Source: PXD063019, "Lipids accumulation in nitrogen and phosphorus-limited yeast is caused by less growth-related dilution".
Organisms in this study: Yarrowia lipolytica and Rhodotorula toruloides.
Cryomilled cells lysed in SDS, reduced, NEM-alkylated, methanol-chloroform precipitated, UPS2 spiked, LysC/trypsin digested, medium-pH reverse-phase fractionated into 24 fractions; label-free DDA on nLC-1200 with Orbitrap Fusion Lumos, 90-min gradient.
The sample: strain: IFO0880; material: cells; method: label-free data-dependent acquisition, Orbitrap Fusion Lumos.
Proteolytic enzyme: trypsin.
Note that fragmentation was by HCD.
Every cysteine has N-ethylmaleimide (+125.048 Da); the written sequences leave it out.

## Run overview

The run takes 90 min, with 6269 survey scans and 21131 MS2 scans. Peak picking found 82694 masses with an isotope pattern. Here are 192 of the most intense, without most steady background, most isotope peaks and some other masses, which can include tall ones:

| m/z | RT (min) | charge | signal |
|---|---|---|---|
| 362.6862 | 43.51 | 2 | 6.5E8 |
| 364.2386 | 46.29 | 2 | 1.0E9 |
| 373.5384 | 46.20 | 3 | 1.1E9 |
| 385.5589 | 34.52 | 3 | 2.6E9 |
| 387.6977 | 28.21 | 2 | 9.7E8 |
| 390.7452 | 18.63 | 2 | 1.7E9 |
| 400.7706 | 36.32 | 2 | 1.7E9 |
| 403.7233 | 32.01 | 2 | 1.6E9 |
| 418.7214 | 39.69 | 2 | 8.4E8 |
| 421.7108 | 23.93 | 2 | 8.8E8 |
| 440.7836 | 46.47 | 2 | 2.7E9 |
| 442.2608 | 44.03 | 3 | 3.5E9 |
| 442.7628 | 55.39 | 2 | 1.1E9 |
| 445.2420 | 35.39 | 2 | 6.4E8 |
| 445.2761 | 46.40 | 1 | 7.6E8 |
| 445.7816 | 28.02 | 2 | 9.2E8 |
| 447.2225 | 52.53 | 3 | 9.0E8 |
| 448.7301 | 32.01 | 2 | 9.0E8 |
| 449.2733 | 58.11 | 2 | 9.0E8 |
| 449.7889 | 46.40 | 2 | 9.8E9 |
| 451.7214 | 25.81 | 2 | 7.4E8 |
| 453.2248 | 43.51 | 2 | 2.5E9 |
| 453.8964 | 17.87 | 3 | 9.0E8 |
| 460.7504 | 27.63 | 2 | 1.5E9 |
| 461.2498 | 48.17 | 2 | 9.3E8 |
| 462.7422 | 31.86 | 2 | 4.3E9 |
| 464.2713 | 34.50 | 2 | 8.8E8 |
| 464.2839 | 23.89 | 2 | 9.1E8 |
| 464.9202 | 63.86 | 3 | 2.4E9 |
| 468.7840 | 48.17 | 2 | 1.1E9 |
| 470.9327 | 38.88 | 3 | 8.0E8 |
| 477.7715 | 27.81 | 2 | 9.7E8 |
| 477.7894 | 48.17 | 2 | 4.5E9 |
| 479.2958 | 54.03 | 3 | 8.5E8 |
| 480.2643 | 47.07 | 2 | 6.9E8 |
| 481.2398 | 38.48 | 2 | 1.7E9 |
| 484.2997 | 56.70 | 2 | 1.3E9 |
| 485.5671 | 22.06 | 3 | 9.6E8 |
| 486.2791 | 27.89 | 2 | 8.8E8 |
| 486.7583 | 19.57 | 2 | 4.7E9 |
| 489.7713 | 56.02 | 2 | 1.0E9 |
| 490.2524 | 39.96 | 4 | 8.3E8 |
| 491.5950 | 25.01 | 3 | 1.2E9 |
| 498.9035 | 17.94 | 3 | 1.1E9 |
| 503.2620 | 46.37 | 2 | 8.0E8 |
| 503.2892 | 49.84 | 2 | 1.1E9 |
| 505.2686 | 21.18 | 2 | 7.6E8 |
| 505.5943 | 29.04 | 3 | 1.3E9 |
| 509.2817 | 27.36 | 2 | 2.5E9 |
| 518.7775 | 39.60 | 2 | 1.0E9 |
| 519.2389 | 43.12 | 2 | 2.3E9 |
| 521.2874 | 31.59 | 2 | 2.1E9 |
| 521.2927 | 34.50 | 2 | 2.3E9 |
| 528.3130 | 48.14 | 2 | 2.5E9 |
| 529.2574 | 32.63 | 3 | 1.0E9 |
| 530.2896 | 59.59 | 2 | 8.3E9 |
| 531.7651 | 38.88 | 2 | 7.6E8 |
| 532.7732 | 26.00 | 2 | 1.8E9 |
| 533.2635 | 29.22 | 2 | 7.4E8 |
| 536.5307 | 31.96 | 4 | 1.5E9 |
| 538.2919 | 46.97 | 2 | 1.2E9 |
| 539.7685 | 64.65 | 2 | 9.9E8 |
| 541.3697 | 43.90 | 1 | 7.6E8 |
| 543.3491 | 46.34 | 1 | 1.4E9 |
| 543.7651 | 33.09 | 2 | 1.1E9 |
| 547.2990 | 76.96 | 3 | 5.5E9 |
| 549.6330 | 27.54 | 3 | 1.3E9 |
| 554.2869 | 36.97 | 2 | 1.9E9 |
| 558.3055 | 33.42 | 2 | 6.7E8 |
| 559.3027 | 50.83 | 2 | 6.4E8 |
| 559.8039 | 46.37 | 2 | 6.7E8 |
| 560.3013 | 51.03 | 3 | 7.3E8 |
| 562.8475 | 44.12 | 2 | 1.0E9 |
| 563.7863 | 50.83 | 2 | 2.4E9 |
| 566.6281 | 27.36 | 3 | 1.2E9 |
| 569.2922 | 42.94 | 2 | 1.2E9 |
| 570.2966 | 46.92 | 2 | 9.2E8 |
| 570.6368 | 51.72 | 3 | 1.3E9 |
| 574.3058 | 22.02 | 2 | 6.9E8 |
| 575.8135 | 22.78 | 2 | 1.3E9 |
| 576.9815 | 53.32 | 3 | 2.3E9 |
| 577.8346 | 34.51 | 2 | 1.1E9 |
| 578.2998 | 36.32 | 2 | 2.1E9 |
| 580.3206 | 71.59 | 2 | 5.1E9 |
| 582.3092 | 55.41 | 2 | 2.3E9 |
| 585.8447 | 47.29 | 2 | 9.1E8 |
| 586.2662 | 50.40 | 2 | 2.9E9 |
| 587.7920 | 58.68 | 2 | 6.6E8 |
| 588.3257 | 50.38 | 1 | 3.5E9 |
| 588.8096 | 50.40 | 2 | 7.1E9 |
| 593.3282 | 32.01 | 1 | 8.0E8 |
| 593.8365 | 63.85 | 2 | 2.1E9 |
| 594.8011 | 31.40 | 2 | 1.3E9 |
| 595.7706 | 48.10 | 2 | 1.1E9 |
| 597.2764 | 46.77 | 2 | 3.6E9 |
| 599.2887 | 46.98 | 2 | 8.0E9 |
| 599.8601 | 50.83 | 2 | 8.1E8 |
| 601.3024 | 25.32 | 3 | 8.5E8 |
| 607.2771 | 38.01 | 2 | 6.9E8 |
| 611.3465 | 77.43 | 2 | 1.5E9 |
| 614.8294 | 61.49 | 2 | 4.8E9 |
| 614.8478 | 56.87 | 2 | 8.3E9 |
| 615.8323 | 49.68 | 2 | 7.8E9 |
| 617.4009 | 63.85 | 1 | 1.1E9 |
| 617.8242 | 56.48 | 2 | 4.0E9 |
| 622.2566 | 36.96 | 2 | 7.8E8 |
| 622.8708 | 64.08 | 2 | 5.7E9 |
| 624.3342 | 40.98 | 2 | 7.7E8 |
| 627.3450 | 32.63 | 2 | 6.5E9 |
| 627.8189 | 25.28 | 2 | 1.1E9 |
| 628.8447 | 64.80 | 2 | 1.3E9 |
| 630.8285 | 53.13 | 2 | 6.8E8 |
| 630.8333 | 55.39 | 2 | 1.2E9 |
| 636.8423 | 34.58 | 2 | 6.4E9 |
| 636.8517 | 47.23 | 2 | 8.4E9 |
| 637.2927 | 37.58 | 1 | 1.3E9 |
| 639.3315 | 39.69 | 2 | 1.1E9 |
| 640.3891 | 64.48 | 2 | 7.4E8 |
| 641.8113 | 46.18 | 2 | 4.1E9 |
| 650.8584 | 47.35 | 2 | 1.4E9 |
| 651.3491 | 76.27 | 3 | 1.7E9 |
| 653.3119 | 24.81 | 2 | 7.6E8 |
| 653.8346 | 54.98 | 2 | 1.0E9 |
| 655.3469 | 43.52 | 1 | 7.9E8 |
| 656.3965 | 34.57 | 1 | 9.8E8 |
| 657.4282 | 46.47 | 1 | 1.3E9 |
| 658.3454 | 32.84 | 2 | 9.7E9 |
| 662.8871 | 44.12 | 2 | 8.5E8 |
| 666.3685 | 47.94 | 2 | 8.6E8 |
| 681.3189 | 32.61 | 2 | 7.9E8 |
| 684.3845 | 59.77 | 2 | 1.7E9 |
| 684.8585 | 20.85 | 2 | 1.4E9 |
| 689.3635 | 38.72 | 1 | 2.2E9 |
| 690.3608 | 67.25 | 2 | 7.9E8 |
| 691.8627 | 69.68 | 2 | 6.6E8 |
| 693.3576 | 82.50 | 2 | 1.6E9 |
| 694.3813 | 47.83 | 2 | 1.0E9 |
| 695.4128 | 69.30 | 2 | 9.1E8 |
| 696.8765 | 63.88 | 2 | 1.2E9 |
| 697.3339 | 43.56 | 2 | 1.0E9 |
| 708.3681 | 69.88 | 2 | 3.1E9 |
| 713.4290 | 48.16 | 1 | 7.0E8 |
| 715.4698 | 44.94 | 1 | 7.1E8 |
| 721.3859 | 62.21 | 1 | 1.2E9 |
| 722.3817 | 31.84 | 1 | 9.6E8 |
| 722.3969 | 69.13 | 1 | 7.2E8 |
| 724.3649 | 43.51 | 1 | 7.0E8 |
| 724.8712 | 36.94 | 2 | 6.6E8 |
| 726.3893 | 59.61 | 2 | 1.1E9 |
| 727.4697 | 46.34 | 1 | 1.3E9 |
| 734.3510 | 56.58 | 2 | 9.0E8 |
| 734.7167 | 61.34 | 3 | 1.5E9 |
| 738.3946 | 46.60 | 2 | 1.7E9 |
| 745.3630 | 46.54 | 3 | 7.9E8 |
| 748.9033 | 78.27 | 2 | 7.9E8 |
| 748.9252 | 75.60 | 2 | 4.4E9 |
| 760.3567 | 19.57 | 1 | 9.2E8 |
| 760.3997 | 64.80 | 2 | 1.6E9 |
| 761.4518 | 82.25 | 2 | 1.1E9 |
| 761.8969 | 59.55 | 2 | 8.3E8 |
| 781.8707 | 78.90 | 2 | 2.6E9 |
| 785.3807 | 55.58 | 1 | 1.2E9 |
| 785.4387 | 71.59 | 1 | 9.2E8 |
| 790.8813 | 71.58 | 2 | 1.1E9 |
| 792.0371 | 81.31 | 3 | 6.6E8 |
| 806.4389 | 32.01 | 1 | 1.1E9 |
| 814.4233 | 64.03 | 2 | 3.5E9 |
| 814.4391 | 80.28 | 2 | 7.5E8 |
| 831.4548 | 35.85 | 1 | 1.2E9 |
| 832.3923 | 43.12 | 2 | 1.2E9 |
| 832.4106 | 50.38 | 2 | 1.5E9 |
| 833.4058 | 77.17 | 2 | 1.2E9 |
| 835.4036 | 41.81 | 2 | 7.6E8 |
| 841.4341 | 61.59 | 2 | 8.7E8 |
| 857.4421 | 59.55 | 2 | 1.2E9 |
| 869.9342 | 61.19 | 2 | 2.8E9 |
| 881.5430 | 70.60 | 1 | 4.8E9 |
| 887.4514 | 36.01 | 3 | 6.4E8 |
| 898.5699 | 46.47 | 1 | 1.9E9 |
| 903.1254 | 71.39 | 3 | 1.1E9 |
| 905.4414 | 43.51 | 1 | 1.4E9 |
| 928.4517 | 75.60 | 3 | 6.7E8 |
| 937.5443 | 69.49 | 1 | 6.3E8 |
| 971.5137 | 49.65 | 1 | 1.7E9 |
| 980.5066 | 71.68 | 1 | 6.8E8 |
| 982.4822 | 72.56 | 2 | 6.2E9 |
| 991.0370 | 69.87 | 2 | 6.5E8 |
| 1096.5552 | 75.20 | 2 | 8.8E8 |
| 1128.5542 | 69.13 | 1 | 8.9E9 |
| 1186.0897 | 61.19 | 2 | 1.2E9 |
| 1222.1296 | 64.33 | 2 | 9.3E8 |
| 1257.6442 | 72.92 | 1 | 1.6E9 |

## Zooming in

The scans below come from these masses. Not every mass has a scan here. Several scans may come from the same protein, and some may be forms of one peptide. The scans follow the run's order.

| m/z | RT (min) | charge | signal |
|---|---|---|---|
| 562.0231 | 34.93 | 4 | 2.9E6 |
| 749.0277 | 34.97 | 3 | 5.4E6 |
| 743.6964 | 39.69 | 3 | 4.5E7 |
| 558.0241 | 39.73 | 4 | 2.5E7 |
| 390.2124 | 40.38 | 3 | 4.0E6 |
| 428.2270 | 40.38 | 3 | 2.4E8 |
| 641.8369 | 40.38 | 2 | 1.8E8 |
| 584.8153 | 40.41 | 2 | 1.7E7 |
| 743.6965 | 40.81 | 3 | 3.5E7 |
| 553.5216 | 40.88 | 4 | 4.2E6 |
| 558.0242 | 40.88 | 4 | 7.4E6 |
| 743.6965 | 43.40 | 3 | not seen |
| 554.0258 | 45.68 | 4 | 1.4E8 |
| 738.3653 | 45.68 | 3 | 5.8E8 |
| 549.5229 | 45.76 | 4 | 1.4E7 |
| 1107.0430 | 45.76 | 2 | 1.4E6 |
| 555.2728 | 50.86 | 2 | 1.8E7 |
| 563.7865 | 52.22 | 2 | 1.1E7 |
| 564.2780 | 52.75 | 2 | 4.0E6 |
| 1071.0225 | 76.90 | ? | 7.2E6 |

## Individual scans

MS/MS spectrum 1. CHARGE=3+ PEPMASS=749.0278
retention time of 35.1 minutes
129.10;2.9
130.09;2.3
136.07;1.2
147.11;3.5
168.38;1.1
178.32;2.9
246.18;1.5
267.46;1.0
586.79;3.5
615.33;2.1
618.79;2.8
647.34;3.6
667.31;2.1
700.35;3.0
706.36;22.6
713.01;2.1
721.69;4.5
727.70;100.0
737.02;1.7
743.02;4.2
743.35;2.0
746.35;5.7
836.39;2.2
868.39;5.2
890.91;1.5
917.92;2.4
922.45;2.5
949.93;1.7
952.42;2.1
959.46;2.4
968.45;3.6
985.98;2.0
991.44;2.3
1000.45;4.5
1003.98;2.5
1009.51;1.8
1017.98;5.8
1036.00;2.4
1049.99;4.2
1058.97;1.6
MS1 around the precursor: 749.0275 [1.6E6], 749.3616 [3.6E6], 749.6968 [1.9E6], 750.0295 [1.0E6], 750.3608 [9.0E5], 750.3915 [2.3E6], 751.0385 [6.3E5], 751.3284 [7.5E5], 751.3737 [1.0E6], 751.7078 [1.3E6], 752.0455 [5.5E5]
Peptide: RGM[Oxidation]VFSEEQRPGTPM[Oxidation]YTVK 90%
Protein: Elongation factor 2 (AAT19DRAFT_14093, A0A2T0AAN7)
Peak identities:
precursor-64^3 727.70
b13^2 746.35
b15^2 868.39
b17^2 1000.45
precursor-18^3 743.02
b18^2 1049.99
y11^2 647.34
y1 147.11
y1-18 129.10
b10^2 618.79
y1-17 130.09
b17-18^2 991.44
b8 952.42
y11-64^2 615.33
b11^2 667.31
precursor-17^3 743.35
y9 1009.51
b16^2 949.93
y2 246.18
imm Y 136.07

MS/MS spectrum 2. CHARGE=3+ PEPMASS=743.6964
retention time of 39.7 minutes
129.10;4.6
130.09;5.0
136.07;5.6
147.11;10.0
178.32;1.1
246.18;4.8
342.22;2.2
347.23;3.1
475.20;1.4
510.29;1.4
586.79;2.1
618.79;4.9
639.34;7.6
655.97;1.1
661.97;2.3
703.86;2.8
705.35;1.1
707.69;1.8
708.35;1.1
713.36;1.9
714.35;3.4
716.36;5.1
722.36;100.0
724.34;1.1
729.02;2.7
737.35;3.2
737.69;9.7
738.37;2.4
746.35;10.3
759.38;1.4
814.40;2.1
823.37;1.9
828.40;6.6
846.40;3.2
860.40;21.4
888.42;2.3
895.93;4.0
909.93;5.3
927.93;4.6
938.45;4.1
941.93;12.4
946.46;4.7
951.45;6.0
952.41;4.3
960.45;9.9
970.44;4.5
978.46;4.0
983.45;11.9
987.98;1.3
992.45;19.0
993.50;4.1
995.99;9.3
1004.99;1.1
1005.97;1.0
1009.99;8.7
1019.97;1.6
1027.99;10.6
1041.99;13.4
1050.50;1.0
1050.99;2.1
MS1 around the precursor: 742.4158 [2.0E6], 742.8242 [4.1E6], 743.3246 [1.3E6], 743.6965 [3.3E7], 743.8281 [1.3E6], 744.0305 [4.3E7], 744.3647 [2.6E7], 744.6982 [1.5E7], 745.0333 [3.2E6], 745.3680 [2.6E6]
Against scan 1, this peptide measures about 15.99 Da lighter. The peaks in common include that scan's b8, b10^2, b13^2, y1 and y2. Moved by the same mass, divided by the ion's charge: scan 1's b15^2 to 860.40, b16^2 to 941.93, b17^2 to 992.45, b18^2 to 1041.99, y9 to 993.50.
Peptide: RGM[Oxidation]VFSEEQRPGTPMYTVK 90%
Protein: Elongation factor 2 (AAT19DRAFT_14093, A0A2T0AAN7)
Peak identities:
precursor-64^3 722.36
b15^2 860.40
b17^2 992.45
b18^2 1041.99
b16^2 941.93
b17-18^2 983.45
y18-18^2 1027.99
b13^2 746.35
y1 147.11
precursor-18^3 737.69
y11^2 639.34
imm Y 136.07
y1-17 130.09
b10^2 618.79
y2 246.18
y1-18 129.10
b8 952.41
y9 993.50
b13-18^2 737.35
y3 347.23
y12^2 703.86
b8-64 888.42
b7 823.37
y13-18^2 759.38
y4 510.29

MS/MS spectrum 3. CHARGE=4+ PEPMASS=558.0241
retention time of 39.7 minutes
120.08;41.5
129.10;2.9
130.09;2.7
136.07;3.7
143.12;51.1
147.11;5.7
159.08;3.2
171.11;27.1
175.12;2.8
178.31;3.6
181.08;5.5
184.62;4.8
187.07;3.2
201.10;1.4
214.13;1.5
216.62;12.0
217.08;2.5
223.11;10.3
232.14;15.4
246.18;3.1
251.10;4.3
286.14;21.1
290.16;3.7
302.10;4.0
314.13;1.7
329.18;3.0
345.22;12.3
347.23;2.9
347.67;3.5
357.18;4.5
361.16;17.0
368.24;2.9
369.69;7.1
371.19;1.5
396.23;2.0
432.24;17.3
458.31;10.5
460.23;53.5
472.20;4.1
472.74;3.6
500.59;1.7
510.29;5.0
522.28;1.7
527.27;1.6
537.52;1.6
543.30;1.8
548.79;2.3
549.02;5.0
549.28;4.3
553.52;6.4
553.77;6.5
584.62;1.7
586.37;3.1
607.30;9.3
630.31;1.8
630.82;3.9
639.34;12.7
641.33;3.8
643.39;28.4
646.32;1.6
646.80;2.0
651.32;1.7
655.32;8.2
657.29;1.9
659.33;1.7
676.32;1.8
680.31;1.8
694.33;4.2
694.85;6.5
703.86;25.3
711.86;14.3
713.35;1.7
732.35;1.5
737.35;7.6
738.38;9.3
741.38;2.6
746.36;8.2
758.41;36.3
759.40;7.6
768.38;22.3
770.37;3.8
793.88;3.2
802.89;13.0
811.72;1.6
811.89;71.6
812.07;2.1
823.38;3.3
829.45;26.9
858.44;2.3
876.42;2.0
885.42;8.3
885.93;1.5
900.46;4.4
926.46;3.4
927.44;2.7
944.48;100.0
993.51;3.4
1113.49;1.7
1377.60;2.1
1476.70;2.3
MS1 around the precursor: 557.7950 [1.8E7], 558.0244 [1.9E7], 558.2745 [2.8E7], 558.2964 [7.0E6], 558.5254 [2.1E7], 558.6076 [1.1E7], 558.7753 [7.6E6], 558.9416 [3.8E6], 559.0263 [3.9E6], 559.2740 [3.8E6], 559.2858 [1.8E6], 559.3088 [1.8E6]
The same neutral mass as scan 2, in a different charge state and at about the same time. Recurring here: scan 2's b13^2, y1, y2, y3, y4, y9, y11^2 and y12^2.
Peptide: RGM[Oxidation]VFSEEQRPGTPMYTVK 99%
Protein: Elongation factor 2 (AAT19DRAFT_14093, A0A2T0AAN7)
Peak identities:
y14^2 811.89
b4 460.23
imm F 120.08
y12^2 703.86
y13^2 768.38
a4 432.24
b3 361.16
y14-18^2 802.89
y11^2 639.34
y6 738.38
b5 607.30
y15^2 885.42
b13^2 746.36
b13-18^2 737.35
y6^2 369.69
y12-18^2 694.85
precursor-17^4 553.77
precursor-18^4 553.52
y1 147.11
b3^2 181.08
y4 510.29
b6 694.33
y11-17^2 630.82
y5 641.33
imm Y 136.07
b6^2 347.67
y9 993.51
b7 823.38
int GT 159.08
y2 246.18
y3 347.23
y1-18 129.10
y1-17 130.09
int SE 217.08
y15-18^2 876.42
b4-64 396.23
b5-64 543.30
b6-18 676.32
b2 214.13
Likely co-fragmented peptide: AVDADGQILGR (2+, m/z 557.80): b2 171.11, y1 175.12, y2 232.14, b3 286.14, y3 345.22, b4 357.18, y4 458.31, b5 472.20, y5 586.37, y6 643.39, b7 657.29, y7 758.41, b8 770.37, y8 829.45, y9 944.48

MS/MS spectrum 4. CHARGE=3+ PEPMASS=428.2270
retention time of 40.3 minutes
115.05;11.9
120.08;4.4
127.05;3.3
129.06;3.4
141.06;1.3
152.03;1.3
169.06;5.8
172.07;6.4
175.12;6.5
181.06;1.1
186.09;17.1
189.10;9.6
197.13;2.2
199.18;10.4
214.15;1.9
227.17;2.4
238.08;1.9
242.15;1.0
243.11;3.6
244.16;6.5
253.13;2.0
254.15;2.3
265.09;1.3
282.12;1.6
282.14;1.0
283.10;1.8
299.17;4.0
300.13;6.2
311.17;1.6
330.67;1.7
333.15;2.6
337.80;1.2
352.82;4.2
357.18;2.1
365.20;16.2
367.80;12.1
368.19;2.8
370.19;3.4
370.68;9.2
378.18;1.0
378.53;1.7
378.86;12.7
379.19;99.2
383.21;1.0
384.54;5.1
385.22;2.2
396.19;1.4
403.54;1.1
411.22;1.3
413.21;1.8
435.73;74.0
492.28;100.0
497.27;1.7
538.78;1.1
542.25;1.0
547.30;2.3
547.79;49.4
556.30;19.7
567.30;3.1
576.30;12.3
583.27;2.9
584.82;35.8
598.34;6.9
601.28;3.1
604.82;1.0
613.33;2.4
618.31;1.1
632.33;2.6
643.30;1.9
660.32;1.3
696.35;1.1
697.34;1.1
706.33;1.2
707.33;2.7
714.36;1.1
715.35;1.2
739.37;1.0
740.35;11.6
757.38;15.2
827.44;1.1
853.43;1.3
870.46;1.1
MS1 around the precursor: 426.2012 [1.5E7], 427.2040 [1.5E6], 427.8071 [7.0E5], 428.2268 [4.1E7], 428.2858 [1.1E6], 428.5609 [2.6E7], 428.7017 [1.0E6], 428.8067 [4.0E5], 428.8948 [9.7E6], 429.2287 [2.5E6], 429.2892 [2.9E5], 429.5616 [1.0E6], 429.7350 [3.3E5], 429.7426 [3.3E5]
Peptide: GGGQIIPTCRR 99%
Protein: Elongation factor 2 (AAT19DRAFT_14093, A0A2T0AAN7)
Peak identities:
y7^2 492.28
y5^2 379.19
y6^2 435.73
y8-17^2 547.79
y9^2 584.82
y8^2 556.30
int GQ 186.09
y5 757.38
y9-17^2 576.30
b2 115.05
y5-17 740.35
int II-28 199.18
y5-17^2 370.68
y1 175.12
b3 172.07
b4 300.13
int GQI 299.17
int GGQ 243.11
y5-18^2 370.19
int PTCR 583.27
y10^2 613.33
int II 227.17
y8-18^2 547.30
a5 385.22
y4-17 643.30
int QI-28 214.15
b5 413.21
b4-17 283.10
y4^2 330.67
b4-18 282.12
b5-17 396.19
y4 660.32
y6-17 853.43
y6 870.46
int QI 242.15
y10-17^2 604.82
y3-17 542.25
y5-18 739.37

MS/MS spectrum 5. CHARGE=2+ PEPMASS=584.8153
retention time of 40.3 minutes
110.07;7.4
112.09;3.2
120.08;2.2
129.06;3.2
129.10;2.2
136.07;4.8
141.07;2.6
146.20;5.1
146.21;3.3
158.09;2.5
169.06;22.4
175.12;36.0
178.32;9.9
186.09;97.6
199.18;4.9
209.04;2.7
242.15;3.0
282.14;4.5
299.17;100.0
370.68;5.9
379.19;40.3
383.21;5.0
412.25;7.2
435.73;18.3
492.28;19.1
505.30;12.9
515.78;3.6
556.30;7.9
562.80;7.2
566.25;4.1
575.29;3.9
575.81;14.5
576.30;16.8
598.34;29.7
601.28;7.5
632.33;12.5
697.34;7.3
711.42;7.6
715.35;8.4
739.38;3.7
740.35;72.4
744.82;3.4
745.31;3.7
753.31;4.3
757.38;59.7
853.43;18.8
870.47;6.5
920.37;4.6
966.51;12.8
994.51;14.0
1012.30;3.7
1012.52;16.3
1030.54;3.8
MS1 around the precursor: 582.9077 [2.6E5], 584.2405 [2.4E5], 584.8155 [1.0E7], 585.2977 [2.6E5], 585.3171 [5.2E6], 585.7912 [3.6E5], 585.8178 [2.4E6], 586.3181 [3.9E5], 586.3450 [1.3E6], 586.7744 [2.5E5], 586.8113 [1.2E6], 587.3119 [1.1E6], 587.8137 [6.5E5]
Against scan 4, this peptide measures about 114.04 Da lighter. Shared peaks include scan 4's y1, y5, y5^2, y6, y6^2, y7^2 and y8^2. Moved by the same mass: that scan's b4 to 186.09 (b2 here), b5 to 299.17 (b3 here).
Peptide: GQIIPTCRR 99%
Protein: Elongation factor 2 (AAT19DRAFT_14093, A0A2T0AAN7)
Peak identities:
b3 299.17
b2 186.09
y5-17 740.35
y5 757.38
y5^2 379.19
y1 175.12
b2-17 169.06
y7^2 492.28
y6-17 853.43
y6^2 435.73
precursor-17^2 576.30
precursor-18^2 575.81
b8 994.51
y7-17 966.51
y8^2 556.30
b4 412.25
y6 870.47
y5-17^2 370.68
b3-17 282.14
y5-18 739.38
imm R-17 112.09
int QI 242.15
a2 158.09

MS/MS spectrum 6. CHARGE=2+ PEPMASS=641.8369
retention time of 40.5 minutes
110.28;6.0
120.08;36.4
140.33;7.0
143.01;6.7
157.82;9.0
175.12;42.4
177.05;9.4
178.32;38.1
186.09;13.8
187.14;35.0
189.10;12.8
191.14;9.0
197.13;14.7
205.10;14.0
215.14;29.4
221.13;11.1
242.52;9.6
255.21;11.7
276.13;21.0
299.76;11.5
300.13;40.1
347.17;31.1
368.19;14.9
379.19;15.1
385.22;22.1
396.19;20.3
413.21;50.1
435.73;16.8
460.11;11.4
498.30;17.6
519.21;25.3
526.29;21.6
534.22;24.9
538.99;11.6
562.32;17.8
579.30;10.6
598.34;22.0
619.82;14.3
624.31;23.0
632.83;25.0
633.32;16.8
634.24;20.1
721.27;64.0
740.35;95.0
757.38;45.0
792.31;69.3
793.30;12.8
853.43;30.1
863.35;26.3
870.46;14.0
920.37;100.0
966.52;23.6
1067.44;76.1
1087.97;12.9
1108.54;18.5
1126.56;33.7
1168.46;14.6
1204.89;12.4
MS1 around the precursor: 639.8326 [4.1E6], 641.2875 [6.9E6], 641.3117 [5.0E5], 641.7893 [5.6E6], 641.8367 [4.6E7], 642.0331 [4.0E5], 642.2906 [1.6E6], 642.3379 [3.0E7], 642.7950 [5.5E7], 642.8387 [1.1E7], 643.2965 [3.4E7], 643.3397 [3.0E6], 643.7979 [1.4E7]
The same neutral mass as scan 4, in a different charge state and at about the same time. The peaks in common include that scan's b4, b5, y1, y5, y5^2, y6 and y6^2.
Peptide: GGGQIIPTCRR 90%
Protein: Elongation factor 2 (AAT19DRAFT_14093, A0A2T0AAN7)
Peak identities:
y5-17 740.35
b5 413.21
y5 757.38
y1 175.12
b4 300.13
y6-17 853.43
precursor-18^2 632.83
y7-17 966.52
a5 385.22
b6 526.29
b5-17 396.19
b10 1108.54
a6 498.30
y6^2 435.73
precursor-17^2 633.32
y5^2 379.19
y6 870.46
Likely co-fragmented peptide: ITFGAASDGDGDR (2+, m/z 641.29): b2 215.14, y3 347.17, y5 519.21, y6 634.24, y7 721.27, y8 792.31, y10 920.37, y11 1067.44

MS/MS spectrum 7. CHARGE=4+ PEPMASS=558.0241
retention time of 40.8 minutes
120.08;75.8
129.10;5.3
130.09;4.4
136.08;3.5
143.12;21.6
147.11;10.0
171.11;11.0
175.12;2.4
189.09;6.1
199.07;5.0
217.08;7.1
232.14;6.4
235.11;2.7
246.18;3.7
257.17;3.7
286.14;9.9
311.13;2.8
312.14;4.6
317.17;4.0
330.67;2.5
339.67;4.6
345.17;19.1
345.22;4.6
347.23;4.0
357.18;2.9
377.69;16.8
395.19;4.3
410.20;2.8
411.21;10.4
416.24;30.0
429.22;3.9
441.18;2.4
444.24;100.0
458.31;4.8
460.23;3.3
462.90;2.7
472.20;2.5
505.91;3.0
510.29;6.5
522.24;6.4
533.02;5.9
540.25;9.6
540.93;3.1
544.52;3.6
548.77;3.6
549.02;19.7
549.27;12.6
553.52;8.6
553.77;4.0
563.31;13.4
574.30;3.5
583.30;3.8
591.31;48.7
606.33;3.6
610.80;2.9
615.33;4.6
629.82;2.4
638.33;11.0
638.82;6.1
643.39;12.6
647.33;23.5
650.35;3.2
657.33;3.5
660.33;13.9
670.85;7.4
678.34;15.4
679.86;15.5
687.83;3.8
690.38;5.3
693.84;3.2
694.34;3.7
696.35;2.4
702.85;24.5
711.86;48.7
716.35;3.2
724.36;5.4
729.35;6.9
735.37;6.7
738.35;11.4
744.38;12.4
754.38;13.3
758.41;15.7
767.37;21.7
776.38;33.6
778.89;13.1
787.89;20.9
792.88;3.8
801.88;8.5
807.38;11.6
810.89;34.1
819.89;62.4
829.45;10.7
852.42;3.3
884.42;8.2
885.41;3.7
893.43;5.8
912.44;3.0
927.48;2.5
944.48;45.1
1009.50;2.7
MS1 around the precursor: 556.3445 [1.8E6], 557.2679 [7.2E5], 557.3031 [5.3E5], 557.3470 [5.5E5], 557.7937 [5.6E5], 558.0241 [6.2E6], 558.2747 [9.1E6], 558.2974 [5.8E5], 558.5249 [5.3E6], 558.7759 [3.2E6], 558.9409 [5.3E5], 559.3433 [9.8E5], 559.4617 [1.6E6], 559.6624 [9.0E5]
The same precursor as scan 3. A modification may sit on another residue here, which would move the fragments between the two sites. Recurring here: that scan's y1, y2, y3 and y4.
Peptide: RGMVFSEEQRPGTPM[Oxidation]YTVK 99%
Protein: Elongation factor 2 (AAT19DRAFT_14093, A0A2T0AAN7)
Peak identities:
b4 444.24
imm F 120.08
y14^2 819.89
b5 591.31
y12^2 711.86
y14-18^2 810.89
y13^2 776.38
a4 416.24
y12-18^2 702.85
y11^2 647.33
y13-18^2 767.37
y14-64^2 787.89
b3 345.17
y6^2 377.69
y12-64^2 679.86
b6 678.34
b6-18 660.33
a5 563.31
y6 754.38
y13-64^2 744.38
b7 807.38
b13^2 738.35
y11-18^2 638.33
y1 147.11
precursor-18^4 553.52
y15-18^2 884.42
int SE 217.08
b13-18^2 729.35
y4 510.29
int SE-28 189.09
y11-17^2 638.82
y15^2 893.43
y6-64 690.38
y1-18 129.10
int SE-18 199.07
y11-64^2 615.33
b6^2 339.67
y1-17 130.09
b7-18^2 395.19
precursor-17^4 553.77
a3 317.17
y3 347.23
b12^2 687.83
y10^2 583.30
y2 246.18
imm Y 136.08
y10-18^2 574.30
y5 657.33
a6 650.35
b10^2 610.80
int FS 235.11
y9 1009.50
b6-18^2 330.67

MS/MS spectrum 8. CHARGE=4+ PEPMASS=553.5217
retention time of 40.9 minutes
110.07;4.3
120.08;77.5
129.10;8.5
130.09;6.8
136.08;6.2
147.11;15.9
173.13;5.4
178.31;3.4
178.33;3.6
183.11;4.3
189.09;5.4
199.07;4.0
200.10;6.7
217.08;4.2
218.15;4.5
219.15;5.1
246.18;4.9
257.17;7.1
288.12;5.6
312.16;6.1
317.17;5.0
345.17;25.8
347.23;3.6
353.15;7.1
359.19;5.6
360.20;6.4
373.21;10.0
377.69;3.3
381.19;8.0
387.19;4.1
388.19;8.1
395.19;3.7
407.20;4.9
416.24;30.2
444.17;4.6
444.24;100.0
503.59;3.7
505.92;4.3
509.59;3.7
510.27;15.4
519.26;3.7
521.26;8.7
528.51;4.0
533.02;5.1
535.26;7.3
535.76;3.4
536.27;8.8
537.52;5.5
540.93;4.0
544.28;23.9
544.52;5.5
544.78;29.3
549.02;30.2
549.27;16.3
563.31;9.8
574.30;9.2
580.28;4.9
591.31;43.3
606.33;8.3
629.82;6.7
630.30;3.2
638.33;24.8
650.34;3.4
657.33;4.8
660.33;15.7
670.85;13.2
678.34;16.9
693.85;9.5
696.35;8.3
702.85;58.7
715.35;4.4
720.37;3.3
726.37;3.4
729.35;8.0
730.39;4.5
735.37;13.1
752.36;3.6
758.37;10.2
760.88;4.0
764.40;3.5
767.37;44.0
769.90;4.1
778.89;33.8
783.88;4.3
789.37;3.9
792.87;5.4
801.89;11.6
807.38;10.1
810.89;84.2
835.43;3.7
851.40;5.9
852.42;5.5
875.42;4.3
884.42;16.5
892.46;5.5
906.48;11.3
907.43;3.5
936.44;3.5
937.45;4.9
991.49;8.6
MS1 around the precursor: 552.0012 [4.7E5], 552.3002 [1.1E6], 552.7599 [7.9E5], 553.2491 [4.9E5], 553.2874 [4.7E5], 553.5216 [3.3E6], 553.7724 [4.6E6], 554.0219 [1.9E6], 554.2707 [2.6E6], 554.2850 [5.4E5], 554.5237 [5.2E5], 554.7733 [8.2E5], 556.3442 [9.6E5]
Relative to scan 3, this peptide measures about 18.01 Da lighter. Shared peaks include that scan's y1, y2 and y3.
Peptide: RGMVFSEEQRPGT[Dehydrated]PM[Oxidation]YTVK 85%; or none of these 15%
Protein: Elongation factor 2 (AAT19DRAFT_14093, A0A2T0AAN7)
Peak identities:
b4 444.24
y14^2 810.89
imm F 120.08
y12^2 702.85
y13^2 767.37
b5 591.31
y14-64^2 778.89
a4 416.24
precursor-18^4 549.02
b3 345.17
y11^2 638.33
b6 678.34
y15^2 884.42
precursor-17^4 549.27
y1 147.11
b6-18 660.33
y12-64^2 670.85
y13-64^2 735.37
y14-18^2 801.89
y13-18^2 758.37
b7 807.38
a5 563.31
y12-18^2 693.85
y10^2 574.30
y9 991.49
y1-18 129.10
y11-64^2 606.33
b13^2 729.35
y1-17 130.09
y11-17^2 629.82
imm Y 136.08
b15^2 851.40
precursor-64^4 537.52
y15-64^2 852.42
int SE-28 189.09
a3 317.17
y2 246.18
y5 657.33
y15-18^2 875.42
int SE 217.08
y14^3 540.93
int SE-18 199.07
b7-18 789.37
b7-18^2 395.19
y3 347.23
a6 650.34
y6^2 377.69

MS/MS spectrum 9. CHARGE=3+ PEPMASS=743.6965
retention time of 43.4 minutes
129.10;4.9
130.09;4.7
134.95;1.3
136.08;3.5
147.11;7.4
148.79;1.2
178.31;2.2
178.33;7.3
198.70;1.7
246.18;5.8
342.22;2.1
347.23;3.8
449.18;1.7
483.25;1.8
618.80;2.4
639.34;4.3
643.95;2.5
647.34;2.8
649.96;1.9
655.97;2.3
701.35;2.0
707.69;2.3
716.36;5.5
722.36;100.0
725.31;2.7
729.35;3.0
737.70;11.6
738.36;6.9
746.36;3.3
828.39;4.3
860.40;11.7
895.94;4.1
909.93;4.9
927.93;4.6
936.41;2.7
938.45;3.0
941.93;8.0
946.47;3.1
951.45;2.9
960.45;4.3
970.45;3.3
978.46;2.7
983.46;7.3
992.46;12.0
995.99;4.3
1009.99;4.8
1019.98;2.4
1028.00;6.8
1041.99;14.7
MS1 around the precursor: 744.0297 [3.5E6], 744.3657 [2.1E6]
Same precursor as scan 2, but 4 min later. Recurring here: that scan's b15^2, b16^2, b17^2, b18^2, y1, y2, y3 and y11^2.
Peptide: RGM[Oxidation]VFSEEQRPGTPMYTVK 60%; or RGMVFSEEQRPGTPM[Oxidation]YTVK 30%
Protein: Elongation factor 2 (AAT19DRAFT_14093, A0A2T0AAN7)
Peak identities (top candidate):
precursor-64^3 722.36
b18^2 1041.99
b17^2 992.46
b15^2 860.40
precursor-18^3 737.70
b16^2 941.93
y1 147.11
b17-18^2 983.46
y18-18^2 1028.00
y2 246.18
y1-18 129.10
y1-17 130.09
y11^2 639.34
y3 347.23
imm Y 136.08
b13^2 746.36
b10^2 618.80

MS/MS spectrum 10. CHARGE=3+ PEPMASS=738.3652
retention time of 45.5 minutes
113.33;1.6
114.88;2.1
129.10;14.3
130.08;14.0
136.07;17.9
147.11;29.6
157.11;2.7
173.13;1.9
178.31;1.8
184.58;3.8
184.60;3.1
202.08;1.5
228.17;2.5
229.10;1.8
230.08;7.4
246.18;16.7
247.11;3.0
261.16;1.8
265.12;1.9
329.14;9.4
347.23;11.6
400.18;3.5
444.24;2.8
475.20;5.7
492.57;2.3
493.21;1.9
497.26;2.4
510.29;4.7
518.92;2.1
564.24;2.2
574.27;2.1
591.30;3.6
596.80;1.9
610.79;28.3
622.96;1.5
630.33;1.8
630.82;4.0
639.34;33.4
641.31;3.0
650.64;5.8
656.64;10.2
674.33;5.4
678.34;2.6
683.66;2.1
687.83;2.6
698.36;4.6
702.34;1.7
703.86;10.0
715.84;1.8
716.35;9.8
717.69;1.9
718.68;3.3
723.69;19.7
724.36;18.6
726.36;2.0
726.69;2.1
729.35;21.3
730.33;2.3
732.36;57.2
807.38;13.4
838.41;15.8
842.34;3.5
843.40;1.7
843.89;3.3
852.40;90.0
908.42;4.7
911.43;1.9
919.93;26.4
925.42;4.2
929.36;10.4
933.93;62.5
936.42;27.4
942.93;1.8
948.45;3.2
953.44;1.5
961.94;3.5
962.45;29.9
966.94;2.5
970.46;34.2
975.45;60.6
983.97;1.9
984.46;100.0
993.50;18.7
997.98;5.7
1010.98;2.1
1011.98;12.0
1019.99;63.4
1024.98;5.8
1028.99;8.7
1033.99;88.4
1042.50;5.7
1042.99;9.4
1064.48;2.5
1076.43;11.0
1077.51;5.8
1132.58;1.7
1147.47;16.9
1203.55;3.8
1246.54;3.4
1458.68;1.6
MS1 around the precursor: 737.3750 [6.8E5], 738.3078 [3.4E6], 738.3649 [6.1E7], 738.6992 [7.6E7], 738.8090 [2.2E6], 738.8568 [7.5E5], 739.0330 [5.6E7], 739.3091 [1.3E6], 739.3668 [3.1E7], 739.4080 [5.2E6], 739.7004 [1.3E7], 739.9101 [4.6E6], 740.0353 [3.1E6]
Relative to scan 3, the neutral mass is about 15.99 Da lighter. Recurring here: scan 3's y1, y2, y3, y4, y9, y11^2 and y12^2. Shifted by that mass: that scan's b4 to 444.24, b5 to 591.30, b6 to 678.34, b7 to 807.38.
Peptide: RGMVFSEEQRPGTPMYTVK 99%
Protein: Elongation factor 2 (AAT19DRAFT_14093, A0A2T0AAN7)
Peak identities:
b17^2 984.46
b15^2 852.40
b18^2 1033.99
y18-18^2 1019.99
b16^2 933.93
b17-18^2 975.45
precursor-18^3 732.36
y11^2 639.34
y1 147.11
b10^2 610.79
b8 936.42
b13-18^2 729.35
y9 993.50
imm Y 136.07
y2 246.18
y1-18 129.10
y1-17 130.08
b7 807.38
y3 347.23
y12^2 703.86
y18^2 1028.99
b18-18^2 1024.98
y4 510.29
a8 908.42
b16-17^2 925.42
y11-17^2 630.82
b10-17 1203.55
b5 591.30
b15-17^2 843.89
int YT-18 247.11
b4 444.24
b6 678.34
b12^2 687.83
b9 1064.48
y2-18 228.17
y9^2 497.26
int TPMY 493.21
int YT 265.12
int PM 229.10
y11-18^2 630.33
y10-17 1132.58
b15-18^2 843.40
b13-17 1458.68

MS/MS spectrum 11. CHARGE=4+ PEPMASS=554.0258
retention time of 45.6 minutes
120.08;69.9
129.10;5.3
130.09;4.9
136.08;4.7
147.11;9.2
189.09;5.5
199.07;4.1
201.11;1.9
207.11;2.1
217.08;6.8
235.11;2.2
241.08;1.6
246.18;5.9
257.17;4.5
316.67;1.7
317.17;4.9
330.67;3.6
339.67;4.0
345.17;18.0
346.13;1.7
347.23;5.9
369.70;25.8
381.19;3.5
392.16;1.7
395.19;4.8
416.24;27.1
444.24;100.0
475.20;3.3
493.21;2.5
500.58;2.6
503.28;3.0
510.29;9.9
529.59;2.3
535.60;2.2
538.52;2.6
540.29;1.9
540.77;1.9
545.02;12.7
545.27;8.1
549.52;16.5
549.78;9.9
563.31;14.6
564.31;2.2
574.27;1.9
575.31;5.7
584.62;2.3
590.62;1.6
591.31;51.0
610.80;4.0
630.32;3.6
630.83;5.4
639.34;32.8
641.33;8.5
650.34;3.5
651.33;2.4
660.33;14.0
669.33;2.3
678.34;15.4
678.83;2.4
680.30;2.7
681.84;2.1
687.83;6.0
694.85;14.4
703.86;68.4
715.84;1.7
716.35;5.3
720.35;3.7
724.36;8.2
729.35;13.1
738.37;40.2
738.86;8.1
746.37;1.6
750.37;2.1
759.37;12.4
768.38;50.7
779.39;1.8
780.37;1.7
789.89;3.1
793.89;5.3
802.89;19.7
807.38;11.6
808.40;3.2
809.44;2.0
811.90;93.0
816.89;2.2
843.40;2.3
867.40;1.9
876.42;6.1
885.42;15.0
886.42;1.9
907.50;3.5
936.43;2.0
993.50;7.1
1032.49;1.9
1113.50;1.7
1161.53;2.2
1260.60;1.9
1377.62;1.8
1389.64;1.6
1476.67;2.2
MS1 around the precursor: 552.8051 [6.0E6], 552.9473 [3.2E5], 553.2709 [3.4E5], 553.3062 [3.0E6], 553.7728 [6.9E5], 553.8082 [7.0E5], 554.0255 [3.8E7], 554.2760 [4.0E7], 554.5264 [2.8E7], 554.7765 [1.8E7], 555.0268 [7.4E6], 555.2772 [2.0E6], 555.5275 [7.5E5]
Same neutral mass as scan 10, in a different charge state and at about the same time. The peaks in common include that scan's b12^2, y1, y2, y3, y4, y9, y11^2 and y12^2.
Peptide: RGMVFSEEQRPGTPMYTVK 99%
Protein: Elongation factor 2 (AAT19DRAFT_14093, A0A2T0AAN7)
Peak identities:
b4 444.24
y14^2 811.90
imm F 120.08
y12^2 703.86
b5 591.31
y13^2 768.38
y11^2 639.34
a4 416.24
y6^2 369.70
y14-18^2 802.89
b3 345.17
precursor-18^4 549.52
b6 678.34
y15^2 885.42
a5 563.31
y12-18^2 694.85
b6-18 660.33
b13-18^2 729.35
y13-18^2 759.37
b7 807.38
precursor-17^4 549.78
y4 510.29
y1 147.11
y5 641.33
y9 993.50
int SE 217.08
y15-18^2 876.42
b12^2 687.83
y2 246.18
y3 347.23
y10^2 575.31
int SE-28 189.09
y11-17^2 630.83
y1-18 129.10
y1-17 130.09
a3 317.17
b7-18^2 395.19
imm Y 136.08
int SE-18 199.07
b10^2 610.80
b6^2 339.67
b6-18^2 330.67
a6 650.34
int TPMY 493.21
b12-18^2 678.83
b15-18^2 843.40
int FS 235.11
int FS-28 207.11
b8 936.43
a7 779.39
int PMY 392.16
y15^3 590.62

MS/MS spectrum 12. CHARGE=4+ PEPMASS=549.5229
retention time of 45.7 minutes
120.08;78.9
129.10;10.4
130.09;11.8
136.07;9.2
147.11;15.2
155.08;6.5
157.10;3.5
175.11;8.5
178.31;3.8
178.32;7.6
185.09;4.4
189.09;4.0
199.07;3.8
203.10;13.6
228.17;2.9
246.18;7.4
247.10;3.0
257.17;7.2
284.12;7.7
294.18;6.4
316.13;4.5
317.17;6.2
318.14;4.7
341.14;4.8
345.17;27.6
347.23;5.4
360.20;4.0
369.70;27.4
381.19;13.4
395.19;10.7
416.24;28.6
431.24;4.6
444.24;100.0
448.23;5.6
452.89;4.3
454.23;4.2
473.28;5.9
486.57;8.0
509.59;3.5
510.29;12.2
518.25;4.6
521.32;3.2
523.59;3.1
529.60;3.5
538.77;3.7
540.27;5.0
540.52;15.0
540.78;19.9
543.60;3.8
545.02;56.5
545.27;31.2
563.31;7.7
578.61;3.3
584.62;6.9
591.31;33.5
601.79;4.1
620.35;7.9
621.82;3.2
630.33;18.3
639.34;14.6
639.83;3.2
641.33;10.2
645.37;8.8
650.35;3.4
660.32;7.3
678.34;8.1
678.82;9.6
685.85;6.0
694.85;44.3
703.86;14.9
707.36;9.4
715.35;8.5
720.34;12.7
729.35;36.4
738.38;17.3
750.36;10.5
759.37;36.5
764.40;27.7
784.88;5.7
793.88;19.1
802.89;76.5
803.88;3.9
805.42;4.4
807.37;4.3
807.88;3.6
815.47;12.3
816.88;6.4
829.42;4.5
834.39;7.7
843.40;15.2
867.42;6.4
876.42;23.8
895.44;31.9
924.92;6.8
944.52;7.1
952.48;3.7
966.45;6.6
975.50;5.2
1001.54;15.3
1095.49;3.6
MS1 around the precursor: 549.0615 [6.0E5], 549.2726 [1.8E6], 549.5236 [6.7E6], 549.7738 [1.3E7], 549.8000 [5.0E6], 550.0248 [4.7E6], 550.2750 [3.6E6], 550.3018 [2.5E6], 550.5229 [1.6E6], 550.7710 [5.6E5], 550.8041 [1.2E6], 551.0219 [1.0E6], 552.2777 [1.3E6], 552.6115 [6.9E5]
Peptide: none found

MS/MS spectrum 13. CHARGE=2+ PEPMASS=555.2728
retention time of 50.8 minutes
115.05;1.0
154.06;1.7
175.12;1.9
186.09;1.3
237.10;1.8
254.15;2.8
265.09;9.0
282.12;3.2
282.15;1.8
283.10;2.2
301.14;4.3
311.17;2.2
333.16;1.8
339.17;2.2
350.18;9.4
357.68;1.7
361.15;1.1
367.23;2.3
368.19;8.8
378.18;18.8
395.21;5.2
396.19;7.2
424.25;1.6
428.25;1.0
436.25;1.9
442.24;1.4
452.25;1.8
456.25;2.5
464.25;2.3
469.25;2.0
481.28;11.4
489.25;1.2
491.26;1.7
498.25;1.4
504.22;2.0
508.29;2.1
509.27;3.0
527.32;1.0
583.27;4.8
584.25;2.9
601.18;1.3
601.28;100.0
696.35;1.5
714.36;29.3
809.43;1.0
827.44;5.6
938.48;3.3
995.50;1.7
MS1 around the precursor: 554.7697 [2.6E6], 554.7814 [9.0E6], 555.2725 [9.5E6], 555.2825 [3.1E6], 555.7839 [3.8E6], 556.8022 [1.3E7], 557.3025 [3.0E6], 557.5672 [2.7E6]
Compared with scan 4, the neutral mass is about 173.13 Da lighter. The peaks in common include that scan's b2 and y1. Shifted by that mass, divided by the ion's charge: that scan's y9^2 to 498.25 (y8^2 here).
Peptide: GGGQ[Ammonia-loss]IIPTCR 75%; or none of these 25%
Protein: Elongation factor 2 (AAT19DRAFT_14093, A0A2T0AAN7), if the peptide is right
Peak identities:
y4 601.28
y5 714.36
b5-18 378.18
a6 481.28
b4-18 265.09
a5 368.19
b5 396.19
y6 827.44
y4-18 583.27
y7 938.48
b6 509.27
y4-17 584.25
b4 283.10
int GGQ[Ammonia-loss]I 339.17
y3 504.22
y1 175.12
int GQ[Ammonia-loss]I 282.15
b3-18 154.06
y8 995.50
b6-18 491.26
y5^2 357.68
y5-18 696.35
y8^2 498.25
y8-18^2 489.25
b2 115.05
y6-18 809.43

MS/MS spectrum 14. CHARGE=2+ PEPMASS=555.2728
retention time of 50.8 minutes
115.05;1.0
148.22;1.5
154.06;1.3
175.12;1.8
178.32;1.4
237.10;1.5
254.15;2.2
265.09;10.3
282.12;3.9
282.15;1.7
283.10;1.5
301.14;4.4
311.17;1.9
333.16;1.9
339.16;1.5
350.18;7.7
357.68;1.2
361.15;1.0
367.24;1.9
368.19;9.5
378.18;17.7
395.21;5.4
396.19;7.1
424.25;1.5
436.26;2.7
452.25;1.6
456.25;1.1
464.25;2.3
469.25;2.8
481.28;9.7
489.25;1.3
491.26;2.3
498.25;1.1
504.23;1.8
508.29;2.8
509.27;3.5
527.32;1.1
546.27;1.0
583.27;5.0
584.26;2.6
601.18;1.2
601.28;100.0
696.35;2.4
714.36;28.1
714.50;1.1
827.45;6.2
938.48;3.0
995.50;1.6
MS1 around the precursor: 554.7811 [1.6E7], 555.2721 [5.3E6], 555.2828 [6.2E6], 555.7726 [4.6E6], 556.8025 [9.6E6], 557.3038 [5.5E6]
Compared with scan 4, this peptide measures about 173.13 Da lighter. Recurring here: scan 4's b2 and y1. Moved by the same mass, divided by the ion's charge: scan 4's y9^2 to 498.25 (y8^2 here).
Peptide: GGGQ[Ammonia-loss]IIPTCR 75%; or none of these 25%
Protein: Elongation factor 2 (AAT19DRAFT_14093, A0A2T0AAN7), if the peptide is right
Peak identities:
y4 601.28
y5 714.36
b5-18 378.18
b4-18 265.09
a6 481.28
a5 368.19
b5 396.19
y6 827.45
y4-18 583.27
b6 509.27
y7 938.48
y4-17 584.26
y5-18 696.35
b6-18 491.26
y3 504.23
y1 175.12
int GQ[Ammonia-loss]I 282.15
y8 995.50
int GGQ[Ammonia-loss]I 339.16
b4 283.10
y8-18^2 489.25
b3-18 154.06
y5^2 357.68
y8^2 498.25
b2 115.05
precursor-18^2 546.27

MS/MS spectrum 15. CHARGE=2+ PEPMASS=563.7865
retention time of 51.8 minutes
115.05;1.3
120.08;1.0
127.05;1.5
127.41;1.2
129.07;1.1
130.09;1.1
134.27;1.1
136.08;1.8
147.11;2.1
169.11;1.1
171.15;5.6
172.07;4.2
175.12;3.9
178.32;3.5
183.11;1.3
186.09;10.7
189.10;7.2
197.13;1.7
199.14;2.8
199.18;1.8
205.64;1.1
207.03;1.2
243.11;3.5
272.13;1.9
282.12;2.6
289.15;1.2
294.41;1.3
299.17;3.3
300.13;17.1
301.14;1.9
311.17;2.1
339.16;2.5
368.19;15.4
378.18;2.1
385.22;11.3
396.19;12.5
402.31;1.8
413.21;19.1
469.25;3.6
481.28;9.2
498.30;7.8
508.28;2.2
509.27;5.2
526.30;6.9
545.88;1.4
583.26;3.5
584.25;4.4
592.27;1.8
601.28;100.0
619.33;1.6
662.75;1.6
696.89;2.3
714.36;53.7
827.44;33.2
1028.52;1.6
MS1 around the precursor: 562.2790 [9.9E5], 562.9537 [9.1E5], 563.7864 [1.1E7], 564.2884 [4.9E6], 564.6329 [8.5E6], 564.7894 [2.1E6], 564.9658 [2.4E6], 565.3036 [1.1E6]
Compared with scan 4, the neutral mass is about 156.10 Da lighter. Shared peaks include scan 4's b2, b3, b4, b5 and y1. Shifted by that mass: that scan's y5 to 601.28 (y4 here), y6 to 714.36 (y5 here).
Peptide: GGGQIIPTCR 99%
Protein: Elongation factor 2 (AAT19DRAFT_14093, A0A2T0AAN7)
Peak identities:
y4 601.28
y5 714.36
y6 827.44
b5 413.21
b4 300.13
b5-17 396.19
a5 385.22
int GQ 186.09
a6 498.30
b6 526.30
b6-17 509.27
y4-17 584.25
b3 172.07
y1 175.12
y7-18^2 469.25
y4-18 583.26
int GGQ 243.11
int GQI 299.17
b4-18 282.12
b6-18 508.28
a4 272.13
b2 115.05

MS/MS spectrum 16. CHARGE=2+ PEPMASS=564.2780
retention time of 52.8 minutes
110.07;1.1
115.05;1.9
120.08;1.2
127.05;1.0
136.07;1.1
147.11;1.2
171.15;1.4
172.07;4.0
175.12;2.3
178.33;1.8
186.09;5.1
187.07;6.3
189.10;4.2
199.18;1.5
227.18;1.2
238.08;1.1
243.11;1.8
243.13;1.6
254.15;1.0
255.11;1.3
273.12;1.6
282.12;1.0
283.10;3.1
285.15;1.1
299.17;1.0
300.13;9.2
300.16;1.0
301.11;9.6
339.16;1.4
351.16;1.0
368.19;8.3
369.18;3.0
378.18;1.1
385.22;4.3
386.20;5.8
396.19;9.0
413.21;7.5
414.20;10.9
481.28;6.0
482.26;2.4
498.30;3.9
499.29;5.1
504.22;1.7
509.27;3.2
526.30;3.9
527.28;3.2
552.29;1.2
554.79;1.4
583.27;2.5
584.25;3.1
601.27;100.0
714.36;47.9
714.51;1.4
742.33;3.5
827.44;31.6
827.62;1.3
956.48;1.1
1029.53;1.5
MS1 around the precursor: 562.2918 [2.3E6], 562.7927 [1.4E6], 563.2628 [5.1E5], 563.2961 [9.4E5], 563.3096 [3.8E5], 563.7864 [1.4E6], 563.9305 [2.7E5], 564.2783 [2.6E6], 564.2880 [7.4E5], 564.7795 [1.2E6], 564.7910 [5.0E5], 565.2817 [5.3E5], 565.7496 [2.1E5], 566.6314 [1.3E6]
Compared with scan 15, the neutral mass is about 0.98 Da heavier. Shared peaks include scan 15's b2, b3, y1, y4, y5 and y6. Moved by the same mass: that scan's b4 to 301.11, b5 to 414.20, b6 to 527.28.
Peptide: GGGQ[Deamidated]IIPTCR 99%
Protein: Elongation factor 2 (AAT19DRAFT_14093, A0A2T0AAN7)
Peak identities:
y4 601.27
y5 714.36
y6 827.44
b5 414.20
b4 301.11
b5-18 396.19
int GQ[Deamidated] 187.07
a5 386.20
a6 499.29
b3 172.07
b6 527.28
b6-18 509.27
y4-17 584.25
b4-18 283.10
y4-18 583.27
y1 175.12
b2 115.05
y3 504.22
int Q[Deamidated]I 243.13
a4 273.12
int II-28 199.18
int II 227.18
y7 956.48

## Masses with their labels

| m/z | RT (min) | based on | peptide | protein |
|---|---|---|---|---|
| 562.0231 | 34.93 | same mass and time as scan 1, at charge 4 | RGM[Oxidation]VFSEEQRPGTPM[Oxidation]YTVK | Elongation factor 2 (A0A2T0AAN7) |
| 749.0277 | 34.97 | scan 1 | RGM[Oxidation]VFSEEQRPGTPM[Oxidation]YTVK | Elongation factor 2 (A0A2T0AAN7) |
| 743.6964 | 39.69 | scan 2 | RGM[Oxidation]VFSEEQRPGTPMYTVK | Elongation factor 2 (A0A2T0AAN7) |
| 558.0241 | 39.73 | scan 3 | RGM[Oxidation]VFSEEQRPGTPMYTVK | Elongation factor 2 (A0A2T0AAN7) |
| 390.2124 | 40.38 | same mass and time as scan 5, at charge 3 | GQIIPTCRR | Elongation factor 2 (A0A2T0AAN7) |
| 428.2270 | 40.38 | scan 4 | GGGQIIPTCRR | Elongation factor 2 (A0A2T0AAN7) |
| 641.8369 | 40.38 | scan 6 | GGGQIIPTCRR | Elongation factor 2 (A0A2T0AAN7) |
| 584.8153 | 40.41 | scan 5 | GQIIPTCRR | Elongation factor 2 (A0A2T0AAN7) |
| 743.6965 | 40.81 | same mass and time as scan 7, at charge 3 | RGMVFSEEQRPGTPM[Oxidation]YTVK | Elongation factor 2 (A0A2T0AAN7) |
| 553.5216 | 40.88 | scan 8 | RGMVFSEEQRPGT[Dehydrated]PM[Oxidation]YTVK | Elongation factor 2 (A0A2T0AAN7) |
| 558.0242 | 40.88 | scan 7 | RGMVFSEEQRPGTPM[Oxidation]YTVK | Elongation factor 2 (A0A2T0AAN7) |
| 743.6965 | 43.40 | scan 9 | RGM[Oxidation]VFSEEQRPGTPMYTVK (site uncertain) | Elongation factor 2 (A0A2T0AAN7) |
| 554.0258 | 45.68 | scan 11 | RGMVFSEEQRPGTPMYTVK | Elongation factor 2 (A0A2T0AAN7) |
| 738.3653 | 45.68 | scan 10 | RGMVFSEEQRPGTPMYTVK | Elongation factor 2 (A0A2T0AAN7) |
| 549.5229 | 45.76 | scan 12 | no label | - |
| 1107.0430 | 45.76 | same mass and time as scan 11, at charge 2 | RGMVFSEEQRPGTPMYTVK | Elongation factor 2 (A0A2T0AAN7) |
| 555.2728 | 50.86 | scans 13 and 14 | GGGQ[Ammonia-loss]IIPTCR (uncertain) | Elongation factor 2 (A0A2T0AAN7), if the peptide is right |
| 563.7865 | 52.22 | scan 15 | GGGQIIPTCR | Elongation factor 2 (A0A2T0AAN7) |
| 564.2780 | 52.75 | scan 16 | GGGQ[Deamidated]IIPTCR | Elongation factor 2 (A0A2T0AAN7) |
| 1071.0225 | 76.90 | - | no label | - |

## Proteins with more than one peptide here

- Scans 1, 2, 3, 4, 5, 6, 7, 8, 9, 10, 11, 15 and 16: 4 peptides of Elongation factor 2 (AAT19DRAFT_14093, A0A2T0AAN7). These scans cover residues 745-755 and 795-813 of its 886 residues. Scans 13 and 14 may belong here too.